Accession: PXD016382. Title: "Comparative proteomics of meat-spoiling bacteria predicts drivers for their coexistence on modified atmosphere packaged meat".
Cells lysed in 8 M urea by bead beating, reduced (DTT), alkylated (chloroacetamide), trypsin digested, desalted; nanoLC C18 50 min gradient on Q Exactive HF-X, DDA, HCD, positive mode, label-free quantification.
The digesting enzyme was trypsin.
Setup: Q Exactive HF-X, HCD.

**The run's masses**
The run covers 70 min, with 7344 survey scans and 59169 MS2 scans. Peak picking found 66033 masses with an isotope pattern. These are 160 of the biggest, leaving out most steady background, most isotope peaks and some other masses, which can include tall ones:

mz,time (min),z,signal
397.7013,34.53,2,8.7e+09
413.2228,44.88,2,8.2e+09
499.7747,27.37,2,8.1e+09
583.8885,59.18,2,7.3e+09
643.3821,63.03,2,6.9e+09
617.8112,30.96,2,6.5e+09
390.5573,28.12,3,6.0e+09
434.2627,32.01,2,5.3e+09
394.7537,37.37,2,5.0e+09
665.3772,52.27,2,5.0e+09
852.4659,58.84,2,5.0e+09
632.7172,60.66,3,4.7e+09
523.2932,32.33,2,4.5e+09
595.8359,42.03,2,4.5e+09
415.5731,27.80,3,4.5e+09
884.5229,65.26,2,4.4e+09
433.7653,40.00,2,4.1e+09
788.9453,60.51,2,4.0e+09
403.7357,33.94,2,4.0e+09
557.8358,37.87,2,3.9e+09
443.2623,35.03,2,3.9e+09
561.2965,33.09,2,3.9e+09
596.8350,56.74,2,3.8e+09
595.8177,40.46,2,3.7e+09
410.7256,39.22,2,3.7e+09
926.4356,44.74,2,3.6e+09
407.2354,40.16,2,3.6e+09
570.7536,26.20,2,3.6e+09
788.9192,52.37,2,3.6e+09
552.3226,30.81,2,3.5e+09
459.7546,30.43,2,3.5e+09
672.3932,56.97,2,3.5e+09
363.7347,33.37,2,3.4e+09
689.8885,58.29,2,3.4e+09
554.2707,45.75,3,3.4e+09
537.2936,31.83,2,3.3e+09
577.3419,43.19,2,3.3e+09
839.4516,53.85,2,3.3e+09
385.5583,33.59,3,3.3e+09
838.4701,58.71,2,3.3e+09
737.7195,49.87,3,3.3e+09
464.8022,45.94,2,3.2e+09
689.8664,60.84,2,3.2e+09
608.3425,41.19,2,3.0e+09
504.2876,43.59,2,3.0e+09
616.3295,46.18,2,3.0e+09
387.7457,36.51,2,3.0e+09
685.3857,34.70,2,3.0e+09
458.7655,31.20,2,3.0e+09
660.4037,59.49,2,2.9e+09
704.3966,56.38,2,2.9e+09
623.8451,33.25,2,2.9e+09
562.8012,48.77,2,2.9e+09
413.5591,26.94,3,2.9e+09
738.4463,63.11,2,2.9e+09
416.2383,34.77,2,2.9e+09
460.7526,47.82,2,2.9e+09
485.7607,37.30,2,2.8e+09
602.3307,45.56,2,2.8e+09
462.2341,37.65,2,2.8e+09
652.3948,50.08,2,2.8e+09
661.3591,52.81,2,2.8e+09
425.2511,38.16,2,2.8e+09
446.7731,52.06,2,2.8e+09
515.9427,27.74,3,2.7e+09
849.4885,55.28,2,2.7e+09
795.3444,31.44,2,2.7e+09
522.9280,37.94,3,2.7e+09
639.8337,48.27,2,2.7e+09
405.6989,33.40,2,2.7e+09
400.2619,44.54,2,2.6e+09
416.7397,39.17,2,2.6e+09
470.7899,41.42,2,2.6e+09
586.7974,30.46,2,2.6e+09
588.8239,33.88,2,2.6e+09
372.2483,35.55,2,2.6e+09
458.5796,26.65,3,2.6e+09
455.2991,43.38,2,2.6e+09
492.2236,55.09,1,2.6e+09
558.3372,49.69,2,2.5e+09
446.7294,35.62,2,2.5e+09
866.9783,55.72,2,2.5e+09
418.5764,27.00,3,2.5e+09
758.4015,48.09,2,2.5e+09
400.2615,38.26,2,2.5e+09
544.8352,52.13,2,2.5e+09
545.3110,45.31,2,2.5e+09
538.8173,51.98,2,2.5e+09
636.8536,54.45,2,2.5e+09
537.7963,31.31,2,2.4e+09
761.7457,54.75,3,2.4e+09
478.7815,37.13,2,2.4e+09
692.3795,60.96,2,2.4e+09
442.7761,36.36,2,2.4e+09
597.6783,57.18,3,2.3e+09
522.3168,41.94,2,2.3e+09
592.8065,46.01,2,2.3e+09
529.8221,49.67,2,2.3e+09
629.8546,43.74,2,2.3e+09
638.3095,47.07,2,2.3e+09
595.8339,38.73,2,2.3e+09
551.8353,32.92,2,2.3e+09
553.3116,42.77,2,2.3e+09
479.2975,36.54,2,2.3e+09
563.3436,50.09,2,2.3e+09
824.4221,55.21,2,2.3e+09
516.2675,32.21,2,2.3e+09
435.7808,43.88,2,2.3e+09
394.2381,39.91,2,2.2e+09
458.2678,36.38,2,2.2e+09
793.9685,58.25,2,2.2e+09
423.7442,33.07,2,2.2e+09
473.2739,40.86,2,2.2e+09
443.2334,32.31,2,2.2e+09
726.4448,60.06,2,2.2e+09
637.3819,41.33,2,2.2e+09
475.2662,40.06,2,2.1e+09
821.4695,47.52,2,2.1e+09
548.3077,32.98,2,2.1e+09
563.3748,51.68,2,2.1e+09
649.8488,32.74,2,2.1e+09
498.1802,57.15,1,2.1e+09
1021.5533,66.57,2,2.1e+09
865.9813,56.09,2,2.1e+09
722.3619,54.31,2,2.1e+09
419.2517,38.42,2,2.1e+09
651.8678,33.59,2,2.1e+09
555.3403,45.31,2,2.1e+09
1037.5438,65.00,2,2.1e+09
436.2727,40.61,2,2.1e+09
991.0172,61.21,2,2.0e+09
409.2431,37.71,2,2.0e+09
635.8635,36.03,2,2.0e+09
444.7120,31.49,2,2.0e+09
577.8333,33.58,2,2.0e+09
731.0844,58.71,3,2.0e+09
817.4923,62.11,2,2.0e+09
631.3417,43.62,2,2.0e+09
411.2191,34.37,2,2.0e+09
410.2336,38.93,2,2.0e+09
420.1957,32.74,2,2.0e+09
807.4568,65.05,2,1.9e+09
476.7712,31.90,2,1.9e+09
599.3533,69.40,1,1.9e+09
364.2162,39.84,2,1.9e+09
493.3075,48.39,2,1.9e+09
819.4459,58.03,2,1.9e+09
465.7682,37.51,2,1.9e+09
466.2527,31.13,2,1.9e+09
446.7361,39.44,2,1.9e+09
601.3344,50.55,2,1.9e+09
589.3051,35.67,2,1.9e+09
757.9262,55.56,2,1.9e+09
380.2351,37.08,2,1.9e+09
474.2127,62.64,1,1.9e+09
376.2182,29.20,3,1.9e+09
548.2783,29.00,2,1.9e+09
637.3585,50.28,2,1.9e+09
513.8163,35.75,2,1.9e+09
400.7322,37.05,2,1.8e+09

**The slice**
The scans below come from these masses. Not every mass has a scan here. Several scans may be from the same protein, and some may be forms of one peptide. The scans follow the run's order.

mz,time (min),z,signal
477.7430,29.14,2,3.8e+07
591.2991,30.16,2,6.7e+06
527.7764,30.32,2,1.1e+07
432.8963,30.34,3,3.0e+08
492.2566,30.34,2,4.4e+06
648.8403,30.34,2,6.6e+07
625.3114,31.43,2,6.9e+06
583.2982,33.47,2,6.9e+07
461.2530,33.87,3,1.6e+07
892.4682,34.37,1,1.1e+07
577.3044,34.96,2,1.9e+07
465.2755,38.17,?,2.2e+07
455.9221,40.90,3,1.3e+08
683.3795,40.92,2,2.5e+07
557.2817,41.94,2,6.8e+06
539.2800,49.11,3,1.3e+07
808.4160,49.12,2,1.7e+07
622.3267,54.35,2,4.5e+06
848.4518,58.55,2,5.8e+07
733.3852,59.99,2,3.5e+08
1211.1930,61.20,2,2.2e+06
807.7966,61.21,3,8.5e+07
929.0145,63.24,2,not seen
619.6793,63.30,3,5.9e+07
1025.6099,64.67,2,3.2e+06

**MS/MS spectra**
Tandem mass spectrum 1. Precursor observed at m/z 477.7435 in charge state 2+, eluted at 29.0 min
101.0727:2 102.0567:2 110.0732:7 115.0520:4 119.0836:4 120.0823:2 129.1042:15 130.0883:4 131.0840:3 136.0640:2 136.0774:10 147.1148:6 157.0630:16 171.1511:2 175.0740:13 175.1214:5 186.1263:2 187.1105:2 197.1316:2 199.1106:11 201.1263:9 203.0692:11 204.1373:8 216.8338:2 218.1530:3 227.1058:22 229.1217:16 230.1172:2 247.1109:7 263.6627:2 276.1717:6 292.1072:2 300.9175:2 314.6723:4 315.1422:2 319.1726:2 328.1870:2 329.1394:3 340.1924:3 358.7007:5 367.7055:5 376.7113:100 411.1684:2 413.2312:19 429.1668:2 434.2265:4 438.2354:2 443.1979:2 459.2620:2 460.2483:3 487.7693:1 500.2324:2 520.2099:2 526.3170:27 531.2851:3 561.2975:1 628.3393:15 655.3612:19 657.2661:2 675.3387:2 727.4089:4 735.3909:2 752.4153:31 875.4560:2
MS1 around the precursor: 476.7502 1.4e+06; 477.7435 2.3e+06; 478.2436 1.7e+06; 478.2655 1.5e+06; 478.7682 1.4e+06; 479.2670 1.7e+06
Peak labels:
175.1214 y1 +R
276.1717 y2 +T
413.2312 y3 +H
526.3170 y4 +I
263.6627 y4++
655.3612 y5 +E
328.1870 y5++
752.4153 y6 +P
376.7113 y6++
434.2265 y7++ +D
203.0692 b2 +SD
429.1668 b4 +PE
735.3909 y6-NH3
367.7055 y6-H2O++
175.0740 a2
199.1106 internal PE-CO
227.1058 internal PE
340.1924 internal PEI
102.0567 Imm-E
110.0732 Imm-H
Peptide: SDPEIHTR
Chance of being right: 99%

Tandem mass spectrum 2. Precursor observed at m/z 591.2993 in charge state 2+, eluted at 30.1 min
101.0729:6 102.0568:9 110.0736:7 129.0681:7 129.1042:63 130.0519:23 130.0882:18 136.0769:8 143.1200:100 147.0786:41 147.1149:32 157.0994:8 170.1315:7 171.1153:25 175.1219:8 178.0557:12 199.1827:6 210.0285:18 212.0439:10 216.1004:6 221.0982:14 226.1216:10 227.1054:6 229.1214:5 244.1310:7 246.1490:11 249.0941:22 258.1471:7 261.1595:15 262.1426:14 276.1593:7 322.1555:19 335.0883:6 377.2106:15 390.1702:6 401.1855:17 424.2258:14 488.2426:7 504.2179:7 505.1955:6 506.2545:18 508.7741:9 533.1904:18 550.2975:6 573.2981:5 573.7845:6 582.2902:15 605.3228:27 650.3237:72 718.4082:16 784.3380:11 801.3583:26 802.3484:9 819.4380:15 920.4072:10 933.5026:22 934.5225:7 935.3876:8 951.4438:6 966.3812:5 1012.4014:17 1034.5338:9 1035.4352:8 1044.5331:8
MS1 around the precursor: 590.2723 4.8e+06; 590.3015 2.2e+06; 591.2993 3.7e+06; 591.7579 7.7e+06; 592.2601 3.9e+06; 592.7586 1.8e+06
Peak labels:
147.1149 y1 +K
276.1593 y2 +E
377.2106 y3 +T
506.2545 y4 +E
605.3228 y5 +V
718.4082 y6 +L
933.5026 y8 +NT
249.0941 b2 +M(+15.99)T
129.1042 y1-H2O
130.0882 y1-NH3
258.1471 y2-H2O
488.2426 y4-H2O
508.7741 y9-H2O++
221.0982 a2
582.2902 precursor-H2O++
102.0568 Imm-E
Peptide: M(+15.99)TNTLVETEK
Chance of being right: 99%

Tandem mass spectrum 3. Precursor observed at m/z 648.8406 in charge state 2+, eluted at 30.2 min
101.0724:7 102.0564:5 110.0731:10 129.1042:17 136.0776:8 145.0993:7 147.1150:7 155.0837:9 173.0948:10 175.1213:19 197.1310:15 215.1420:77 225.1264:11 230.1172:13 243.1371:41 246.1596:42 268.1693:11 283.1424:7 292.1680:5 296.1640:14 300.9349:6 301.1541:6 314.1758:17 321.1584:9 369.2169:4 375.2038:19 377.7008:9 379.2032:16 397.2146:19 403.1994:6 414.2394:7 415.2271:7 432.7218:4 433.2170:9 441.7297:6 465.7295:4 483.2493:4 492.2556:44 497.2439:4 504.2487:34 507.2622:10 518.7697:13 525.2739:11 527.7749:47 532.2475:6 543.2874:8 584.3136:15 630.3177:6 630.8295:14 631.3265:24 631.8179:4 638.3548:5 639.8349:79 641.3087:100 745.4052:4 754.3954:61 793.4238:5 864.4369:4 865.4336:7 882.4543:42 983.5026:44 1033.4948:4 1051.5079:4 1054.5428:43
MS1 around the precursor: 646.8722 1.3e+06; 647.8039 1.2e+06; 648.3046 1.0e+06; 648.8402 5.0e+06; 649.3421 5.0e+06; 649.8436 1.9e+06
Peak labels:
175.1213 y1 +R
246.1596 y2 +A
375.2038 y3 +E
504.2487 y4 +E
641.3087 y5 +H
321.1584 y5++
754.3954 y6 +I
377.7008 y6++
882.4543 y7 +Q
441.7297 y7++
983.5026 y8 +T
492.2556 y8++
1054.5428 y9 +A
527.7749 y9++
584.3136 y10++ +L
243.1371 b2 +EL
314.1758 b3 +A
415.2271 b4 +T
543.2874 b5 +Q
793.4238 b7 +IH
397.2146 b7++
864.4369 y7-H2O
865.4336 y7-NH3
432.7218 y7-H2O++
433.2170 y7-NH3++
483.2493 y8-H2O++
518.7697 y9-H2O++
225.1264 b2-H2O
296.1640 b3-H2O
525.2739 b5-H2O
638.3548 b6-H2O
102.0564 a1
215.1420 a2
639.8349 precursor-H2O++
145.0993 internal AT-CO
155.0837 internal AT-H2O
173.0948 internal AT
230.1172 internal TQ
283.1424 internal ATQ-H2O
301.1541 internal ATQ
414.2394 internal LATQ
101.0724 Imm-Q
110.0731 Imm-H
Peptide: ELATQIHEEAR
Chance of being right: 99%

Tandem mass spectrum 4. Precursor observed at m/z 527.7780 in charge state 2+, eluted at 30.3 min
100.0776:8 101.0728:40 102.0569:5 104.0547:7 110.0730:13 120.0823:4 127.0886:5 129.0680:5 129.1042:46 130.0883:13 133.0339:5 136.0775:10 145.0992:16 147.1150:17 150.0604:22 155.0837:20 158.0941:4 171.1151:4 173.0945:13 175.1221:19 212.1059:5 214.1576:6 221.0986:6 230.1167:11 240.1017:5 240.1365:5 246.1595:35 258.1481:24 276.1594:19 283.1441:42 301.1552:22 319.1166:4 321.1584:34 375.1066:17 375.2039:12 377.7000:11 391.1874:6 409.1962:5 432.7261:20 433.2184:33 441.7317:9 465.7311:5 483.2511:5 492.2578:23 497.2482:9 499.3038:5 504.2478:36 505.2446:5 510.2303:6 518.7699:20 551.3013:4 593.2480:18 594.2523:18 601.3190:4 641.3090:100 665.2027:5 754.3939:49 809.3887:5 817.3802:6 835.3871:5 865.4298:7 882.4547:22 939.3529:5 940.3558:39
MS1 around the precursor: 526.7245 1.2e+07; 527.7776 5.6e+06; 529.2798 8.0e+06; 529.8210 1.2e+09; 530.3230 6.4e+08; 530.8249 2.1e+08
Against scan 3, the neutral mass is about 242.13 Da lighter. The two peak together, so the shorter may have broken off the longer in the ion source. Shared peaks include scan 3's y4, y5, y5++, y6, y6++, y7, y7++ and y8++. Moved by the same mass: scan 3's b5 to 301.1552 (b3 here), b7 to 551.3013 (b5 here).
Peak labels:
175.1221 y1 +R
246.1595 y2 +A
375.2039 y3 +E
504.2478 y4 +E
641.3090 y5 +H
321.1584 y5++
754.3939 y6 +I
377.7000 y6++
882.4547 y7 +Q
441.7317 y7++
492.2578 y8++ +T
173.0945 b2 +AT
301.1552 b3 +Q
551.3013 b5 +IH
809.3887 b7 +EE
158.0941 y1-NH3
865.4298 y7-NH3
432.7261 y7-H2O++
433.2184 y7-NH3++
483.2511 y8-H2O++
155.0837 b2-H2O
283.1441 b3-H2O
145.0992 a2
518.7699 precursor-H2O++
212.1059 internal TQ-H2O
230.1167 internal TQ
101.0728 Imm-Q
102.0569 Imm-E
110.0730 Imm-H
Peptide: ATQIHEEAR
Chance of being right: 99%

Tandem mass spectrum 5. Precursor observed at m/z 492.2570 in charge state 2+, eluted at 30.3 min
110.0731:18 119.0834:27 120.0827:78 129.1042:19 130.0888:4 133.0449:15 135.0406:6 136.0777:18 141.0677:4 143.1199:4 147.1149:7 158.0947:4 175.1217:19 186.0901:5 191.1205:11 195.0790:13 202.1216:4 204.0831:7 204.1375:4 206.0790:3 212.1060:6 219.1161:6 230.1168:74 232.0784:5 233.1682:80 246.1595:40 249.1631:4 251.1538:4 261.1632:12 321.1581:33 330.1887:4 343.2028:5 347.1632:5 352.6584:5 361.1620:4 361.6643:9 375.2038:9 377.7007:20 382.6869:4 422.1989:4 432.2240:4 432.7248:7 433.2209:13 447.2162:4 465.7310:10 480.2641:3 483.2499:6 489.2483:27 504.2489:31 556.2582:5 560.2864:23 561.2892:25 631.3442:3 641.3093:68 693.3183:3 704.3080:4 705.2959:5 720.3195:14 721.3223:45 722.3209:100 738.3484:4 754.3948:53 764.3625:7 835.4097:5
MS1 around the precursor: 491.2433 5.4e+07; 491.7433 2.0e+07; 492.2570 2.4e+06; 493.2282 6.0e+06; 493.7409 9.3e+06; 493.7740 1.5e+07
Against scan 4, this peptide measures about 71.04 Da lighter. The two peak together, so the shorter may have broken off the longer in the ion source. Shared peaks include scan 4's y1, y2, y3, y4, y5, y5++, y6 and y6++. Moved by the same mass: scan 4's b3 to 230.1168 (b2 here), b5 to 480.2641 (b4 here), b7 to 738.3484 (b6 here).
Peak labels:
175.1217 y1 +R
246.1595 y2 +A
375.2038 y3 +E
504.2489 y4 +E
641.3093 y5 +H
321.1581 y5++
754.3948 y6 +I
377.7007 y6++
230.1168 b2 +TQ
343.2028 b3 +I
480.2641 b4 +H
738.3484 b6 +EE
158.0947 y1-NH3
432.7248 y7-H2O++
433.2209 y7-NH3++
212.1060 b2-H2O
721.3223 b6-NH3
361.1620 b6-NH3++
202.1216 a2
483.2499 precursor-H2O++
251.1538 internal IH
110.0731 Imm-H
Peptide: TQIHEEAR
Chance of being right: 99%

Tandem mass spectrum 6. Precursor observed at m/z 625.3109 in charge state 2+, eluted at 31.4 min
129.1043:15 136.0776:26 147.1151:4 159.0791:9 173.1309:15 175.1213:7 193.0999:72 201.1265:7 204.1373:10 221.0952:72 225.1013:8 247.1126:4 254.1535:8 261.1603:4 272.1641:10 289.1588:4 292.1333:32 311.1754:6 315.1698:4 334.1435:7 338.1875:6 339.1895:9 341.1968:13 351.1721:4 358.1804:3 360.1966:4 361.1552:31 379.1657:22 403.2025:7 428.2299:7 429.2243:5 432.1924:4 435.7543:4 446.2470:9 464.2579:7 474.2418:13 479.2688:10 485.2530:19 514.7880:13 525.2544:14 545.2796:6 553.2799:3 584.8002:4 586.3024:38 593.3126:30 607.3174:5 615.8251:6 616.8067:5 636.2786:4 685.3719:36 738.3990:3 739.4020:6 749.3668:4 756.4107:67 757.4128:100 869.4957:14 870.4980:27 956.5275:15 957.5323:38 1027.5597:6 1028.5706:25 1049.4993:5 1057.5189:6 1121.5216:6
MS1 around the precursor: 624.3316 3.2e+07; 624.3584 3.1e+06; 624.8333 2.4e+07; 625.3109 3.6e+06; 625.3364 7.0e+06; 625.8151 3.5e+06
Peak labels:
175.1213 y1 +R
636.2786 y5
749.3668 y6 +I
1121.5216 y9 +GEW
315.1698 b3 +KGE
1057.5189 y9-CH4SO
593.3126 precursor-CH4SO++
616.8067 precursor-NH3++
Peptide: KGEWIQM(+15.99)ADR
Chance of being right: 90%
Likely interfering peptide: GYASIAVTGSHGK [z=2] - y1 147.1151, y2 204.1373, b2 221.0952, b3 292.1333, y3 341.1968, b4 379.1657, y4 428.2299, y5 485.2530, y6 586.3024, y7 685.3719, y8 756.4107, y9 869.4957, y10 956.5275, y11 1027.5597

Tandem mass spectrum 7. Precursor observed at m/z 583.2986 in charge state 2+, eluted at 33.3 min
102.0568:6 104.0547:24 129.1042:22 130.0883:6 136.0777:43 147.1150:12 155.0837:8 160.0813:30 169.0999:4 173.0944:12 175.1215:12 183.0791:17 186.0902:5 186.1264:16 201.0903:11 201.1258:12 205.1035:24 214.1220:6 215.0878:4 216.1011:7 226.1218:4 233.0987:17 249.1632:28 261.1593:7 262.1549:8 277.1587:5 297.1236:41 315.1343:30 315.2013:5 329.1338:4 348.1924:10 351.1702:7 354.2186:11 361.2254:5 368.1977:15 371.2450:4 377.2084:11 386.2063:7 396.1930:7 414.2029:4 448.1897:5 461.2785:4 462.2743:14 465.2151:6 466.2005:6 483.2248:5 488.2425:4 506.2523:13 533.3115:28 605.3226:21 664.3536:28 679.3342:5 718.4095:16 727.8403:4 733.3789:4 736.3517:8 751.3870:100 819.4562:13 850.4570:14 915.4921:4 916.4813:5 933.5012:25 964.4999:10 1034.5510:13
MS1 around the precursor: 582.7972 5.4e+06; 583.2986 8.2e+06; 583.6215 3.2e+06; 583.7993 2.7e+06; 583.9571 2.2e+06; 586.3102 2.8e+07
Against scan 2, the neutral mass is about 16.00 Da lighter. Recurring here: scan 2's y1, y3, y4, y5, y6 and y8. Shifted by that mass: that scan's b2 to 233.0987.
Peak labels:
147.1150 y1 +K
377.2084 y3 +TE
506.2523 y4 +E
605.3226 y5 +V
718.4095 y6 +L
819.4562 y7 +T
933.5012 y8 +N
1034.5510 y9 +T
233.0987 b2 +MT
448.1897 b4 +NT
129.1042 y1-H2O
130.0883 y1-NH3
488.2425 y4-H2O
915.4921 y8-H2O
916.4813 y8-NH3
215.0878 b2-H2O
329.1338 b3-H2O
205.1035 a2
102.0568 Imm-E
104.0547 Imm-M
Peptide: MTNTLVETEK
Chance of being right: 99%

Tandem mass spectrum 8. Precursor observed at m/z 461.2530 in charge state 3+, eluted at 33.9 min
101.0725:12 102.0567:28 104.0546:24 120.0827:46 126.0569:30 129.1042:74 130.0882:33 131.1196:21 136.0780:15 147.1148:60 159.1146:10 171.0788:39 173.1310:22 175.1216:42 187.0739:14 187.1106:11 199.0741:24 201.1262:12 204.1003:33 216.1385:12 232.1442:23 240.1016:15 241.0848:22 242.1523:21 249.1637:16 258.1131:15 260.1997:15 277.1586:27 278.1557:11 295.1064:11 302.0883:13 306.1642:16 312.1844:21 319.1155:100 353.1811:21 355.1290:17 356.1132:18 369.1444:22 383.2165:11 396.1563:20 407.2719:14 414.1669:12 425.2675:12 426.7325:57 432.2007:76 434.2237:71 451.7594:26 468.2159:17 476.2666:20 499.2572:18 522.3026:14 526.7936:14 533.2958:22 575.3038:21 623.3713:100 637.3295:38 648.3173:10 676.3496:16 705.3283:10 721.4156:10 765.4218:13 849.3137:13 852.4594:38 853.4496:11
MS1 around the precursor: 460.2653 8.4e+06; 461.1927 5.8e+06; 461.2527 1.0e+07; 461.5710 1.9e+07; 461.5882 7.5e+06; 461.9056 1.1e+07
Peak labels:
175.1216 y1 +R
425.2675 y3 +IH
623.3713 y5 +PT
312.1844 y5++
242.1523 b2 +IQ
499.2572 b4 +EQ
353.1811 b3-H2O
101.0725 Imm-Q
102.0567 Imm-E
104.0546 Imm-M
Peptide: IQEQLM(+15.99)PTIHR
Chance of being right: 95%

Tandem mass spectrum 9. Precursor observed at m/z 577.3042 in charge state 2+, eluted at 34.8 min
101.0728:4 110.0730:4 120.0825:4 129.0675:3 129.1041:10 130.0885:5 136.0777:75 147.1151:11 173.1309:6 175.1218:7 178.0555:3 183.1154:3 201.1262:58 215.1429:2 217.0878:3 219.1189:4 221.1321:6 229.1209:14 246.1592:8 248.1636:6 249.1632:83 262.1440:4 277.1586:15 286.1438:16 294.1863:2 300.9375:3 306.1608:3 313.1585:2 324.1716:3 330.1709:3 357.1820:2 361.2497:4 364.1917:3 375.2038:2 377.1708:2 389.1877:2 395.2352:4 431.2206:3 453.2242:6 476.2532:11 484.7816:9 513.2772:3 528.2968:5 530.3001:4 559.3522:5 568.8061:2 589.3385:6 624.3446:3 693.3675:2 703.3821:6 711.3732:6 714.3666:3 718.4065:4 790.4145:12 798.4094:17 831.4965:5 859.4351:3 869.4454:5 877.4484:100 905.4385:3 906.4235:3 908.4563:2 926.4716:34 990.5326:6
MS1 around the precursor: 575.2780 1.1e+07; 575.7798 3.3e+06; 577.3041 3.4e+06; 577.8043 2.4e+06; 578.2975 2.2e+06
Peak labels:
175.1218 y1 +R
246.1592 y2 +A
375.2038 y3 +E
476.2532 y4 +T
589.3385 y5 +L
703.3821 y6 +N
790.4145 y7 +S
877.4484 y8 +S
990.5326 y9 +I
277.1586 b2 +YI
364.1917 b3 +S
908.4563 b8
859.4351 y8-H2O
249.1632 a2
173.1309 internal IS-CO
183.1154 internal IS-H2O
201.1262 internal IS
215.1429 internal LT
136.0777 Imm-Y
Peptide: YISSNLTEAR
Chance of being right: 99%

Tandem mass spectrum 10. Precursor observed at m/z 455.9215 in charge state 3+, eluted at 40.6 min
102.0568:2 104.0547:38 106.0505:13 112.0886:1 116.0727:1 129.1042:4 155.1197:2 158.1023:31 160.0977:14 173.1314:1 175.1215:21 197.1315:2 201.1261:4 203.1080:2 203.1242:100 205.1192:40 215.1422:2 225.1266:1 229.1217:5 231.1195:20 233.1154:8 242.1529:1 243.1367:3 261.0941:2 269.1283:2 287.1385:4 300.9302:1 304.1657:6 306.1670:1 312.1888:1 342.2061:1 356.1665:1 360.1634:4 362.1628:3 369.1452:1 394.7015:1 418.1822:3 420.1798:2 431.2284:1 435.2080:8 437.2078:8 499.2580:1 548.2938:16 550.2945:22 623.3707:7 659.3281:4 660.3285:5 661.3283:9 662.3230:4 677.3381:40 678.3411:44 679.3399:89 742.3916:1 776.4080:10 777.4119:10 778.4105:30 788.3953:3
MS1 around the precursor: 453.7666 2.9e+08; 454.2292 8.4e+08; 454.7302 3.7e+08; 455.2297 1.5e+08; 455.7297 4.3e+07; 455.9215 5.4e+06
Relative to scan 8, the neutral mass is about 15.99 Da lighter. Shared peaks include scan 8's b2, b4, y1, y5 and y5++.
Peak labels:
175.1215 y1 +R
623.3707 y5
312.1888 y5++
242.1529 b2 +IQ
499.2580 b4 +EQ
225.1266 b2-NH3
102.0568 Imm-E
104.0547 Imm-M
112.0886 Imm-R-NH3
Peptide: IQEQLMPTIHR
Chance of being right: 90%

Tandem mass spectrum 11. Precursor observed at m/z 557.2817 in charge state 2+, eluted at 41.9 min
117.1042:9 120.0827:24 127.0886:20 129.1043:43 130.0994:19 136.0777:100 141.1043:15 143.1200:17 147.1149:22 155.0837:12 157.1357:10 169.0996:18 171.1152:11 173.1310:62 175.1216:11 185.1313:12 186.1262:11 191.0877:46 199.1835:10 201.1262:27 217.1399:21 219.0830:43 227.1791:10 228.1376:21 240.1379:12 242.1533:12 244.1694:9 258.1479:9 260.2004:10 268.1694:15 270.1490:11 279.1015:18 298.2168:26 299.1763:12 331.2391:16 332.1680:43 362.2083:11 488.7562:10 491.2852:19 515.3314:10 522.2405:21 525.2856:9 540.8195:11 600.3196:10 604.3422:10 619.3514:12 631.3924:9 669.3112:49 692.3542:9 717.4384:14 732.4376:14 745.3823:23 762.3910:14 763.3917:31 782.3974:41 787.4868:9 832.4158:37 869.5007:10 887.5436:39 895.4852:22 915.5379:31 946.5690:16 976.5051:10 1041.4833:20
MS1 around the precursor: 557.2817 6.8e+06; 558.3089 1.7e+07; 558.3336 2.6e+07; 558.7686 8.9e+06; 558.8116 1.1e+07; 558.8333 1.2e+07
Peak labels:
147.1149 y1 +K
362.2083 y3 +NT
522.2405 y4 +C(+57.02)
669.3112 y5 +F
782.3974 y6 +I
895.4852 y7 +L
219.0830 b2 +M(+15.99)A
332.1680 b3 +L
129.1043 y1-H2O
155.0837 b2-CH4SO
268.1694 b3-CH4SO
191.0877 a2
525.2856 precursor-CH4SO++
298.2168 internal ALI
120.0827 Imm-F
Peptide: M(+15.99)ALIFC(+57.02)NTK
Chance of being right: 99%

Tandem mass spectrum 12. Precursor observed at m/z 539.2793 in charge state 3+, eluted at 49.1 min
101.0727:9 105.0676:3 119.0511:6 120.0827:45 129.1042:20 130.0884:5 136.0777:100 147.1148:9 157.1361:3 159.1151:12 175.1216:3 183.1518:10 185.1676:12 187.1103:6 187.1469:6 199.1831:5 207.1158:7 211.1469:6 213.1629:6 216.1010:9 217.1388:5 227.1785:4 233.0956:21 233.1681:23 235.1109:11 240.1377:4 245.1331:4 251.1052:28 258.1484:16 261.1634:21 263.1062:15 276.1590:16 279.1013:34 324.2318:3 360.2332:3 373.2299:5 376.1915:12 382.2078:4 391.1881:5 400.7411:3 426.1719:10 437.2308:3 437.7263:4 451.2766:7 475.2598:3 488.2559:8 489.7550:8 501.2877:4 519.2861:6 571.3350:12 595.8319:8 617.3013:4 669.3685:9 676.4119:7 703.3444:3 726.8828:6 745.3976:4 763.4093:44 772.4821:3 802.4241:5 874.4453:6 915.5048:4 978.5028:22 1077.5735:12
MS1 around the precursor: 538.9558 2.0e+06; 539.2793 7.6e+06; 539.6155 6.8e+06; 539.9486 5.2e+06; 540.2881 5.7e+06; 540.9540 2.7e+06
Peak labels:
147.1148 y1 +K
276.1590 y2 +E
391.1881 y3 +D
519.2861 y4 +K
763.4093 y6 +PF
382.2078 y6++
978.5028 y8 +SQ
489.7550 y8++
1077.5735 y9 +V
595.8319 y10++ +L
669.3685 y11++ +F
726.8828 y12++ +D
279.1013 b2 +YD
426.1719 b3 +F
129.1042 y1-H2O
130.0884 y1-NH3
258.1484 y2-H2O
745.3976 y6-H2O
874.4453 y7-NH3
437.2308 y7-H2O++
437.7263 y7-NH3++
251.1052 a2
159.1151 internal VS-CO
185.1676 internal LV-CO
187.1103 internal VS
213.1629 internal LV
216.1010 internal SQ
217.1388 internal PF-CO
233.1681 internal FL-CO
235.1109 internal DF-CO
245.1331 internal PF
261.1634 internal FL
263.1062 internal DF
360.2332 internal FLV
373.2299 internal PFK
376.1915 internal DFL
475.2598 internal DFLV
488.2559 internal PFKD
501.2877 internal QPFK
617.3013 internal PFKDE
101.0727 Imm-Q
120.0827 Imm-F
136.0777 Imm-Y
Peptide: YDFLVSQPFKDEK
Chance of being right: 99%

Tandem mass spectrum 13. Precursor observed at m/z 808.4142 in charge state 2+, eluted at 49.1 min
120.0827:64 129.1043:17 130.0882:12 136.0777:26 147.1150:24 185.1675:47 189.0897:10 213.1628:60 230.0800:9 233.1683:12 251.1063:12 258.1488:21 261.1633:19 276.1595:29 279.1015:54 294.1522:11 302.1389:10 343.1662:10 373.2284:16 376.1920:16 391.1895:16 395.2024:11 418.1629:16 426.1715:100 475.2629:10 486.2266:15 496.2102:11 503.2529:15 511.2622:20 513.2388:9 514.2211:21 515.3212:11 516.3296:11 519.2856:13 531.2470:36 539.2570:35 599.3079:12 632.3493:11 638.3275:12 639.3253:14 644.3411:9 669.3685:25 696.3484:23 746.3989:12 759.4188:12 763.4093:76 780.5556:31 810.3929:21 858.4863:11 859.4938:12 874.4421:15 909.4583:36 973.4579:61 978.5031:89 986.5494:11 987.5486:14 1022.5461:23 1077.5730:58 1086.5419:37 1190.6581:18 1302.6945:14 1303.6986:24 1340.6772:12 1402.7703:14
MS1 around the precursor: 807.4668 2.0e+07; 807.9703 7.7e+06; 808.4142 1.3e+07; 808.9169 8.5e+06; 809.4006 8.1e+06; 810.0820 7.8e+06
Same neutral mass as scan 12, in a different charge state and at about the same time. The peaks in common include that scan's y1, y2, y3, y4, y6, y8, y9 and y11++.
Peak labels:
147.1150 y1 +K
276.1595 y2 +E
391.1895 y3 +D
519.2856 y4 +K
763.4093 y6 +PF
978.5031 y8 +SQ
1077.5730 y9 +V
1190.6581 y10 +L
669.3685 y11++ +F
279.1015 b2 +YD
426.1715 b3 +F
539.2570 b4 +L
638.3275 b5 +V
1340.6772 b11
129.1043 y1-H2O
130.0882 y1-NH3
258.1488 y2-H2O
874.4421 y7-NH3
251.1063 a2
511.2622 a4
185.1675 internal LV-CO
213.1628 internal LV
233.1683 internal FL-CO
261.1633 internal FL
373.2284 internal PFK
376.1920 internal DFL
475.2629 internal DFLV
120.0827 Imm-F
136.0777 Imm-Y
Peptide: YDFLVSQPFKDEK
Chance of being right: 99%

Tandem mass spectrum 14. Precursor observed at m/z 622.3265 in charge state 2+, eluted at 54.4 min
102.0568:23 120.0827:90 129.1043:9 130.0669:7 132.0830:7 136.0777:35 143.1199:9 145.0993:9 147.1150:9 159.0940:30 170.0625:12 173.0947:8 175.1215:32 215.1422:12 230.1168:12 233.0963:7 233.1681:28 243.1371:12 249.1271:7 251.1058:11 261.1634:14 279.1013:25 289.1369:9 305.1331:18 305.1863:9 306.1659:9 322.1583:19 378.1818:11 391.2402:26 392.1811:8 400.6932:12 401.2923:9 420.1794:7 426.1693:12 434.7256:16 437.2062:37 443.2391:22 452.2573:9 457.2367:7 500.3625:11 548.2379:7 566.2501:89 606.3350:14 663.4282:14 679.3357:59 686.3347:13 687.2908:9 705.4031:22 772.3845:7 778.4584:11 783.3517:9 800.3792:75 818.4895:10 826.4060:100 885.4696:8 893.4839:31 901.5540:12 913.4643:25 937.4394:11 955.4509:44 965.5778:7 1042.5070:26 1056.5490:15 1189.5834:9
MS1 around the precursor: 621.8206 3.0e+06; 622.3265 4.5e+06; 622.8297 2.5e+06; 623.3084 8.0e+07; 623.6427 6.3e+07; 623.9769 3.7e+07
Compared with scan 13, the neutral mass is about 372.18 Da lighter. Shared peaks include that scan's b2, b3 and y1. Shifted by that mass: that scan's y6 to 391.2402 (y3 here), y8 to 606.3350 (y5 here), y9 to 705.4031 (y6 here), y10 to 818.4895 (y7 here).
Peak labels:
147.1150 y1 +K
391.2402 y3 +PF
606.3350 y5 +SQ
705.4031 y6 +V
818.4895 y7 +L
279.1013 b2 +YD
426.1693 b3 +F
129.1043 y1-H2O
251.1058 a2
120.0827 Imm-F
136.0777 Imm-Y
Peptide: YDFLVSQPFK
Chance of being right: 90%
Likely interfering peptide: LTNHGYNIEFIEMMR [z=3] - y1 175.1215, b2 215.1422, y2 306.1659, y3 437.2062, y4 566.2501, y5 679.3357, b6 686.3347, b7 800.3792, y6 826.4060, b8 913.4643, y7 955.4509, b9 1042.5070, b10 1189.5834

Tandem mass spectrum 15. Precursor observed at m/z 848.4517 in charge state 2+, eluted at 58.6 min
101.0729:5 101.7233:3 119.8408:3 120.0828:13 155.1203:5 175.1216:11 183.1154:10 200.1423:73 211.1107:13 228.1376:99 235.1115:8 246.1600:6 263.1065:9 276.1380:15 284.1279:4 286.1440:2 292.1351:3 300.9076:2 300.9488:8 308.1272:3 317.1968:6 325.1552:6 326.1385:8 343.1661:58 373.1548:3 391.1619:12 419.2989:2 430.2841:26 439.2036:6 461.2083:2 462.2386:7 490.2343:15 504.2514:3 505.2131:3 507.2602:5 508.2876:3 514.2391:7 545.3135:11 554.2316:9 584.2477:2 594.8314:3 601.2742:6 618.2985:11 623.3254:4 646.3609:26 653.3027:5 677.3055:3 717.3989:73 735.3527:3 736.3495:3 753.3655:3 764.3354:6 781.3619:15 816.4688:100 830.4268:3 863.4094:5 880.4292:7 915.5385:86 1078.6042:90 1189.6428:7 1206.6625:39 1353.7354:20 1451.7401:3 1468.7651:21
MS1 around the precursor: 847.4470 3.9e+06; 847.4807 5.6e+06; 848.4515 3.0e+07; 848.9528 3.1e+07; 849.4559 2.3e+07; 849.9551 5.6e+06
Peak labels:
175.1216 y1 +R
246.1600 y2 +A
317.1968 y3 +A
430.2841 y4 +L
545.3135 y5 +D
646.3609 y6 +T
717.3989 y7 +A
816.4688 y8 +V
915.5385 y9 +V
1078.6042 y10 +Y
1206.6625 y11 +Q
1353.7354 y12 +F
1468.7651 y13 +D
228.1376 b2 +NL
343.1661 b3 +D
490.2343 b4 +F
618.2985 b5 +Q
781.3619 b6 +Y
880.4292 b7 +V
1189.6428 y11-NH3
594.8314 y11-H2O++
1451.7401 y13-NH3
211.1107 b2-NH3
325.1552 b3-H2O
326.1385 b3-NH3
601.2742 b5-NH3
764.3354 b6-NH3
863.4094 b7-NH3
200.1423 a2
462.2386 a4
753.3655 a6
235.1115 internal DF-CO
263.1065 internal DF
276.1380 internal FQ
292.1351 internal QY
439.2036 internal FQY
504.2514 internal LDFQ
554.2316 internal DFQY
101.0729 Imm-Q
120.0828 Imm-F
Peptide: NLDFQYVVATDLAAR
Chance of being right: 99%

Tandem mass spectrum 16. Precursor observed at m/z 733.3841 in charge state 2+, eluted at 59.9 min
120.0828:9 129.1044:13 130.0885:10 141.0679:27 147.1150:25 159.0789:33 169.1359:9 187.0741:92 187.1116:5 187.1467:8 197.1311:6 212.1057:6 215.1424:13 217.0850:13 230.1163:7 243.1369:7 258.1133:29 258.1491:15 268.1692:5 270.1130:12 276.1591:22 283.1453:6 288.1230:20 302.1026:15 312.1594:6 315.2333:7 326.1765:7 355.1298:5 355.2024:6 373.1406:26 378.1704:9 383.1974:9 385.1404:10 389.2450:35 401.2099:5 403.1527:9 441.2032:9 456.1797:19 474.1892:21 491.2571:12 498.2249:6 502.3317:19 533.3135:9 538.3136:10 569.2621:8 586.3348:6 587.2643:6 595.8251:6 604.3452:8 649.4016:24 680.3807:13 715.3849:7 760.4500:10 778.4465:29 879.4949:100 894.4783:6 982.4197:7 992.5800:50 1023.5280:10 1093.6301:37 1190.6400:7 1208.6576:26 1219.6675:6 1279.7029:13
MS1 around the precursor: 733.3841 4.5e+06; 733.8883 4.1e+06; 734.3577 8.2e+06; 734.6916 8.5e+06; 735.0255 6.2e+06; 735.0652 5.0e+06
Peak labels:
147.1150 y1 +K
276.1591 y2 +E
389.2450 y3 +L
502.3317 y4 +L
649.4016 y5 +F
778.4465 y6 +E
879.4949 y7 +T
992.5800 y8 +L
1093.6301 y9 +T
1208.6576 y10 +D
1279.7029 y11 +A
187.0741 b2 +AD
258.1133 b3 +A
373.1406 b4 +D
474.1892 b5 +T
129.1044 y1-H2O
130.0885 y1-NH3
258.1491 y2-H2O
538.3136 y9-H2O++
1190.6400 y10-H2O
595.8251 y10-H2O++
355.1298 b4-H2O
456.1797 b5-H2O
569.2621 b6-H2O
159.0789 a2
230.1163 a3
187.1467 internal TL-CO
197.1311 internal TL-H2O
215.1424 internal TL
217.0850 internal DT
243.1369 internal LE
270.1130 internal ADT-H2O
288.1230 internal ADT
302.1026 internal DAD
378.1704 internal TEF
401.2099 internal ADTL
403.1527 internal DADT
491.2571 internal LTEF
120.0828 Imm-F
Peptide: ADADTLTEFLLEK
Chance of being right: 99%

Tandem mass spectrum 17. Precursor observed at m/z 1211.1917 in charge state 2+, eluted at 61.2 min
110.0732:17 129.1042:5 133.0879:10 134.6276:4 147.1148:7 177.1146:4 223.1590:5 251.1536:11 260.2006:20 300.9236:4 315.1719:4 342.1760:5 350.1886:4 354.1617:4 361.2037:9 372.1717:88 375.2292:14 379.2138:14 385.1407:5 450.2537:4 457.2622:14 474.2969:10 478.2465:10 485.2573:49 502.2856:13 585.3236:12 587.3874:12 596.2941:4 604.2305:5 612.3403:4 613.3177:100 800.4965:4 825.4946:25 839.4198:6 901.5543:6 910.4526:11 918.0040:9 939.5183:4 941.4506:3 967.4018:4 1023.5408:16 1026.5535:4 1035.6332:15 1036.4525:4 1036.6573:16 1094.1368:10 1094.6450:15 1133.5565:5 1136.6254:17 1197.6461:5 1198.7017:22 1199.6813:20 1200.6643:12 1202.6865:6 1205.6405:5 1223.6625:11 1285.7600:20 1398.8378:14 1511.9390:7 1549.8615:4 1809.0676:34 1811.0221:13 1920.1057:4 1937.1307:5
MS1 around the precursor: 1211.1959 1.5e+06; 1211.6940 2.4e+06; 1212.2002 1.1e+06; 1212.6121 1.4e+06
Peak labels:
147.1148 y1 +K
260.2006 y2 +L
375.2292 y3 +D
474.2969 y4 +V
587.3874 y5 +L
800.4965 y7 +NV
901.5543 y8 +T
1285.7600 y12
1398.8378 y13 +I
1511.9390 y14 +I
1809.0676 y17 +PEA
1937.1307 y18 +Q
1094.1368 y20++ +HI
372.1717 b3 +YAH
485.2573 b4 +I
613.3177 b5 +Q
839.4198 b7 +PE
910.4526 b8 +A
1023.5408 b9 +I
1136.6254 b10 +I
1223.6625 b11 +S
612.3403 b11++
918.0040 b17++
129.1042 y1-H2O
1920.1057 y18-NH3
354.1617 b3-H2O
596.2941 b5-NH3
1205.6405 b11-H2O
457.2622 a4
585.3236 a5
1202.6865 precursor-NH3++
223.1590 internal HI-CO
251.1536 internal HI
315.1719 internal VTN
379.2138 internal HIQ
450.2537 internal AHIQ
110.0732 Imm-H
1094.6450 y20++ isotope
Peptide: YAHIQPEAIISPTVTNVLVDLK
Chance of being right: 99%

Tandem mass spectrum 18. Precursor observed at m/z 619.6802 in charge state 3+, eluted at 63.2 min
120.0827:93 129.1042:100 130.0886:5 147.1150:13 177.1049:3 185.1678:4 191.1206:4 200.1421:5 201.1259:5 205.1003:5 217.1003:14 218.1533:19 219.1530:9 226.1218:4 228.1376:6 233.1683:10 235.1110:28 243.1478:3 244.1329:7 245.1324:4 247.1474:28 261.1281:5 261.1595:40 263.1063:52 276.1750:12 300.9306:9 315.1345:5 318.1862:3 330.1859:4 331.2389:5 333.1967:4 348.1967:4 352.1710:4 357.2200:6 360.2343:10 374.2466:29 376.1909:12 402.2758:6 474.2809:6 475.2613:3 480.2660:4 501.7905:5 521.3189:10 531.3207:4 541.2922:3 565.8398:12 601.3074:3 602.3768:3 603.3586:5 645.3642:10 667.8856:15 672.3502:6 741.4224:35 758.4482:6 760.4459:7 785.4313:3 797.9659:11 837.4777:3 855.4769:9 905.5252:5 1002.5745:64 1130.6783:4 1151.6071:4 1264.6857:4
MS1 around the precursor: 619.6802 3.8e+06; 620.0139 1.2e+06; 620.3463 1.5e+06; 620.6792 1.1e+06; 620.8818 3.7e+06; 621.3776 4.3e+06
Peak labels:
147.1150 y1 +K
218.1533 y2 +A
331.2389 y3 +I
402.2758 y4 +A
531.3207 y5 +E
645.3642 y6 +N
758.4482 y7 +I
905.5252 y8 +F
1002.5745 y9 +P
501.7905 y9++
1130.6783 y10 +K
565.8398 y10++
667.8856 y12++ +GF
741.4224 y13++ +F
797.9659 y14++ +I
855.4769 y15++ +D
263.1063 b2 +FD
376.1909 b3 +I
129.1042 y1-H2O
130.0886 y1-NH3
200.1421 y2-H2O
201.1259 y2-NH3
541.2922 b9-H2O++
235.1110 a2
348.1967 a3
177.1049 internal FG-CO
205.1003 internal FG
228.1376 internal IN
245.1324 internal PF
276.1750 internal FK
315.1345 internal NEA
318.1862 internal IFG
333.1967 internal GFK
352.1710 internal FGF
480.2660 internal FGFK
601.3074 internal PFINE
120.0827 Imm-F
Peptide: FDIFGFKPFINEAIAK
Chance of being right: 99%

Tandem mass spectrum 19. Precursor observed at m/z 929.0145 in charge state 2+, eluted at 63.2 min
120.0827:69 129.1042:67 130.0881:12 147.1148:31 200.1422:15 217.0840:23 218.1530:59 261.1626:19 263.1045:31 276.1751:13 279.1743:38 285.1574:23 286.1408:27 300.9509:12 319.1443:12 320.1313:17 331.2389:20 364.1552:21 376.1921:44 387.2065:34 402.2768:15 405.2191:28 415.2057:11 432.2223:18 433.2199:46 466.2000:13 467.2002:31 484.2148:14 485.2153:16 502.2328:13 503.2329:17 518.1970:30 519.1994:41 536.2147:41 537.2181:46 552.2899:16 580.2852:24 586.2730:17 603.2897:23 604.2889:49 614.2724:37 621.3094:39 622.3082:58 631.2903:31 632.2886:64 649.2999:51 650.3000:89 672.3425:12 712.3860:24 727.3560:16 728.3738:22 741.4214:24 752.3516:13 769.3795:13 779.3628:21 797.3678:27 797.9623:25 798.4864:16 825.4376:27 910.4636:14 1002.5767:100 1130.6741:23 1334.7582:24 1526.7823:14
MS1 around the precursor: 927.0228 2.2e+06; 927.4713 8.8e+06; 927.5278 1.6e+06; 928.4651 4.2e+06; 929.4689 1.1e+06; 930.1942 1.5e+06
Same neutral mass as scan 18, at another charge and at about the same time. Shared peaks include that scan's y1, y2, y3, y4, y9, y10, y13++ and y14++.
Peak labels:
147.1148 y1 +K
218.1530 y2 +A
331.2389 y3 +I
402.2768 y4 +A
1002.5767 y9
1130.6741 y10 +K
1334.7582 y12 +GF
741.4214 y13++ +F
797.9623 y14++ +I
263.1045 b2 +FD
376.1921 b3 +I
580.2852 b5 +FG
727.3560 b6 +F
728.3738 b12++
1526.7823 b13 +A
129.1042 y1-H2O
130.0881 y1-NH3
200.1422 y2-H2O
552.2899 a5
672.3425 internal PFINEA
120.0827 Imm-F
Peptide: FDIFGFKPFINEAIAK
Chance of being right: 99%

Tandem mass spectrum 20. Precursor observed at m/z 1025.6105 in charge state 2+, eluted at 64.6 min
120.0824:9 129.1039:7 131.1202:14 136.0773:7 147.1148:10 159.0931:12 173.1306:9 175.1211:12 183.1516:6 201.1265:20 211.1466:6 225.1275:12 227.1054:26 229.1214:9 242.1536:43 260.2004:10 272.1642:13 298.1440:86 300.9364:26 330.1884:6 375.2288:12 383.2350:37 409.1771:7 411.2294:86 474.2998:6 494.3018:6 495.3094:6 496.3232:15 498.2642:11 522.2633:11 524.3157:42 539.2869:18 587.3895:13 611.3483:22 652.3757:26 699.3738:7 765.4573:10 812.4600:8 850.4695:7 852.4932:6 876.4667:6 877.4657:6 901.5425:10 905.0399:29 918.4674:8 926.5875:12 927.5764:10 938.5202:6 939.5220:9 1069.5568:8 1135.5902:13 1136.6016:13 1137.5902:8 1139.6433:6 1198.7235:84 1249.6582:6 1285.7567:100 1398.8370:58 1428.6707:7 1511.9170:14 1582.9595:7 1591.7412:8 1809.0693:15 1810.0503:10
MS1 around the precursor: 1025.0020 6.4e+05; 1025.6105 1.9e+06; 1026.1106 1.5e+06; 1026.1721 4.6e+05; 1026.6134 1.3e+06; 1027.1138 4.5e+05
Against scan 17, the neutral mass is about 371.16 Da lighter. Recurring here: scan 17's y3, y4, y5, y8, y12, y13, y14 and y17. Moved by the same mass: that scan's b5 to 242.1536 (b2 here), b8 to 539.2869 (b5 here), b9 to 652.3757 (b6 here), b10 to 765.4573 (b7 here), b11 to 852.4932 (b8 here).
Peak labels:
147.1148 y1 +K
260.2004 y2 +L
375.2288 y3 +D
474.2998 y4 +V
587.3895 y5 +L
901.5425 y8 +TNV
1198.7235 y11 +PTV
1285.7567 y12 +S
1398.8370 y13 +I
1511.9170 y14 +I
1582.9595 y15 +A
1809.0693 y17 +PE
905.0399 y17++
242.1536 b2 +IQ
539.2869 b5 +PEA
652.3757 b6 +I
765.4573 b7 +I
852.4932 b8 +S
129.1039 y1-H2O
225.1275 b2-NH3
522.2633 b5-NH3
173.1306 internal IS-CO
201.1265 internal IS
227.1054 internal PE
229.1214 internal DL
298.1440 internal PEA
411.2294 internal PEAI
524.3157 internal PEAII
611.3483 internal PEAIIS
Peptide: IQPEAIISPTVTNVLVDLK
Chance of being right: 99%

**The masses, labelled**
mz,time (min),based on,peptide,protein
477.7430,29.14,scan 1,SDPEIHTR,cshB
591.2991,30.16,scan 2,M(+15.99)TNTLVETEK,5-bromo-4-chloroindolyl phosphate hydrolysis protein (A0A291BZH7)
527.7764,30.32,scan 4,ATQIHEEAR,cshB
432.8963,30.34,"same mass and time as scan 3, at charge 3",ELATQIHEEAR,cshB
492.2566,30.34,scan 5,TQIHEEAR,cshB
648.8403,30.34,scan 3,ELATQIHEEAR,cshB
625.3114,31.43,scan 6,KGEWIQM(+15.99)ADR,cshB
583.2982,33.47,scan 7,MTNTLVETEK,5-bromo-4-chloroindolyl phosphate hydrolysis protein (A0A291BZH7)
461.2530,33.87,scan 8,IQEQLM(+15.99)PTIHR,cshB
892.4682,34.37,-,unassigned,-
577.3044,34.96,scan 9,YISSNLTEAR,5-bromo-4-chloroindolyl phosphate hydrolysis protein (A0A291BZH7)
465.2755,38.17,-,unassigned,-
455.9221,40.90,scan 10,IQEQLMPTIHR,cshB
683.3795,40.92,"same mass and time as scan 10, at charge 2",IQEQLMPTIHR,cshB
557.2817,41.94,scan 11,M(+15.99)ALIFC(+57.02)NTK,cshB
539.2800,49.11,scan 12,YDFLVSQPFKDEK,5-bromo-4-chloroindolyl phosphate hydrolysis protein (A0A291BZH7)
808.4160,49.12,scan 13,YDFLVSQPFKDEK,5-bromo-4-chloroindolyl phosphate hydrolysis protein (A0A291BZH7)
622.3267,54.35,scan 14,YDFLVSQPFK,5-bromo-4-chloroindolyl phosphate hydrolysis protein (A0A291BZH7)
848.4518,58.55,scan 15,NLDFQYVVATDLAAR,cshB
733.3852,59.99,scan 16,ADADTLTEFLLEK,cshB
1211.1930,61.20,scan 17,YAHIQPEAIISPTVTNVLVDLK,cshB
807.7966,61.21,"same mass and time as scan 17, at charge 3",YAHIQPEAIISPTVTNVLVDLK,cshB
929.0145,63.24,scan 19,FDIFGFKPFINEAIAK,cshB
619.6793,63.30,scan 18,FDIFGFKPFINEAIAK,cshB
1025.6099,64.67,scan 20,IQPEAIISPTVTNVLVDLK,cshB

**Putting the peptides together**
- Scans 1, 3, 4, 5, 6, 8, 10, 11, 15, 16, 17, 18, 19 and 20: 12 peptides of DEAD-box ATP-dependent RNA helicase CshB (cshB, A0A1D2K914). These scans cover residues 8-23, 32-42, 85-95, 101-108, 208-229, 248-269, 294-308 and 375-384 of its 447 residues.
- Scans 2, 7, 9, 12, 13 and 14: 4 peptides of 5-bromo-4-chloroindolyl phosphate hydrolysis protein (BTBSAS_110110, A0A291BZH7). These scans cover residues 72-81 and 145-167 of its 209 residues.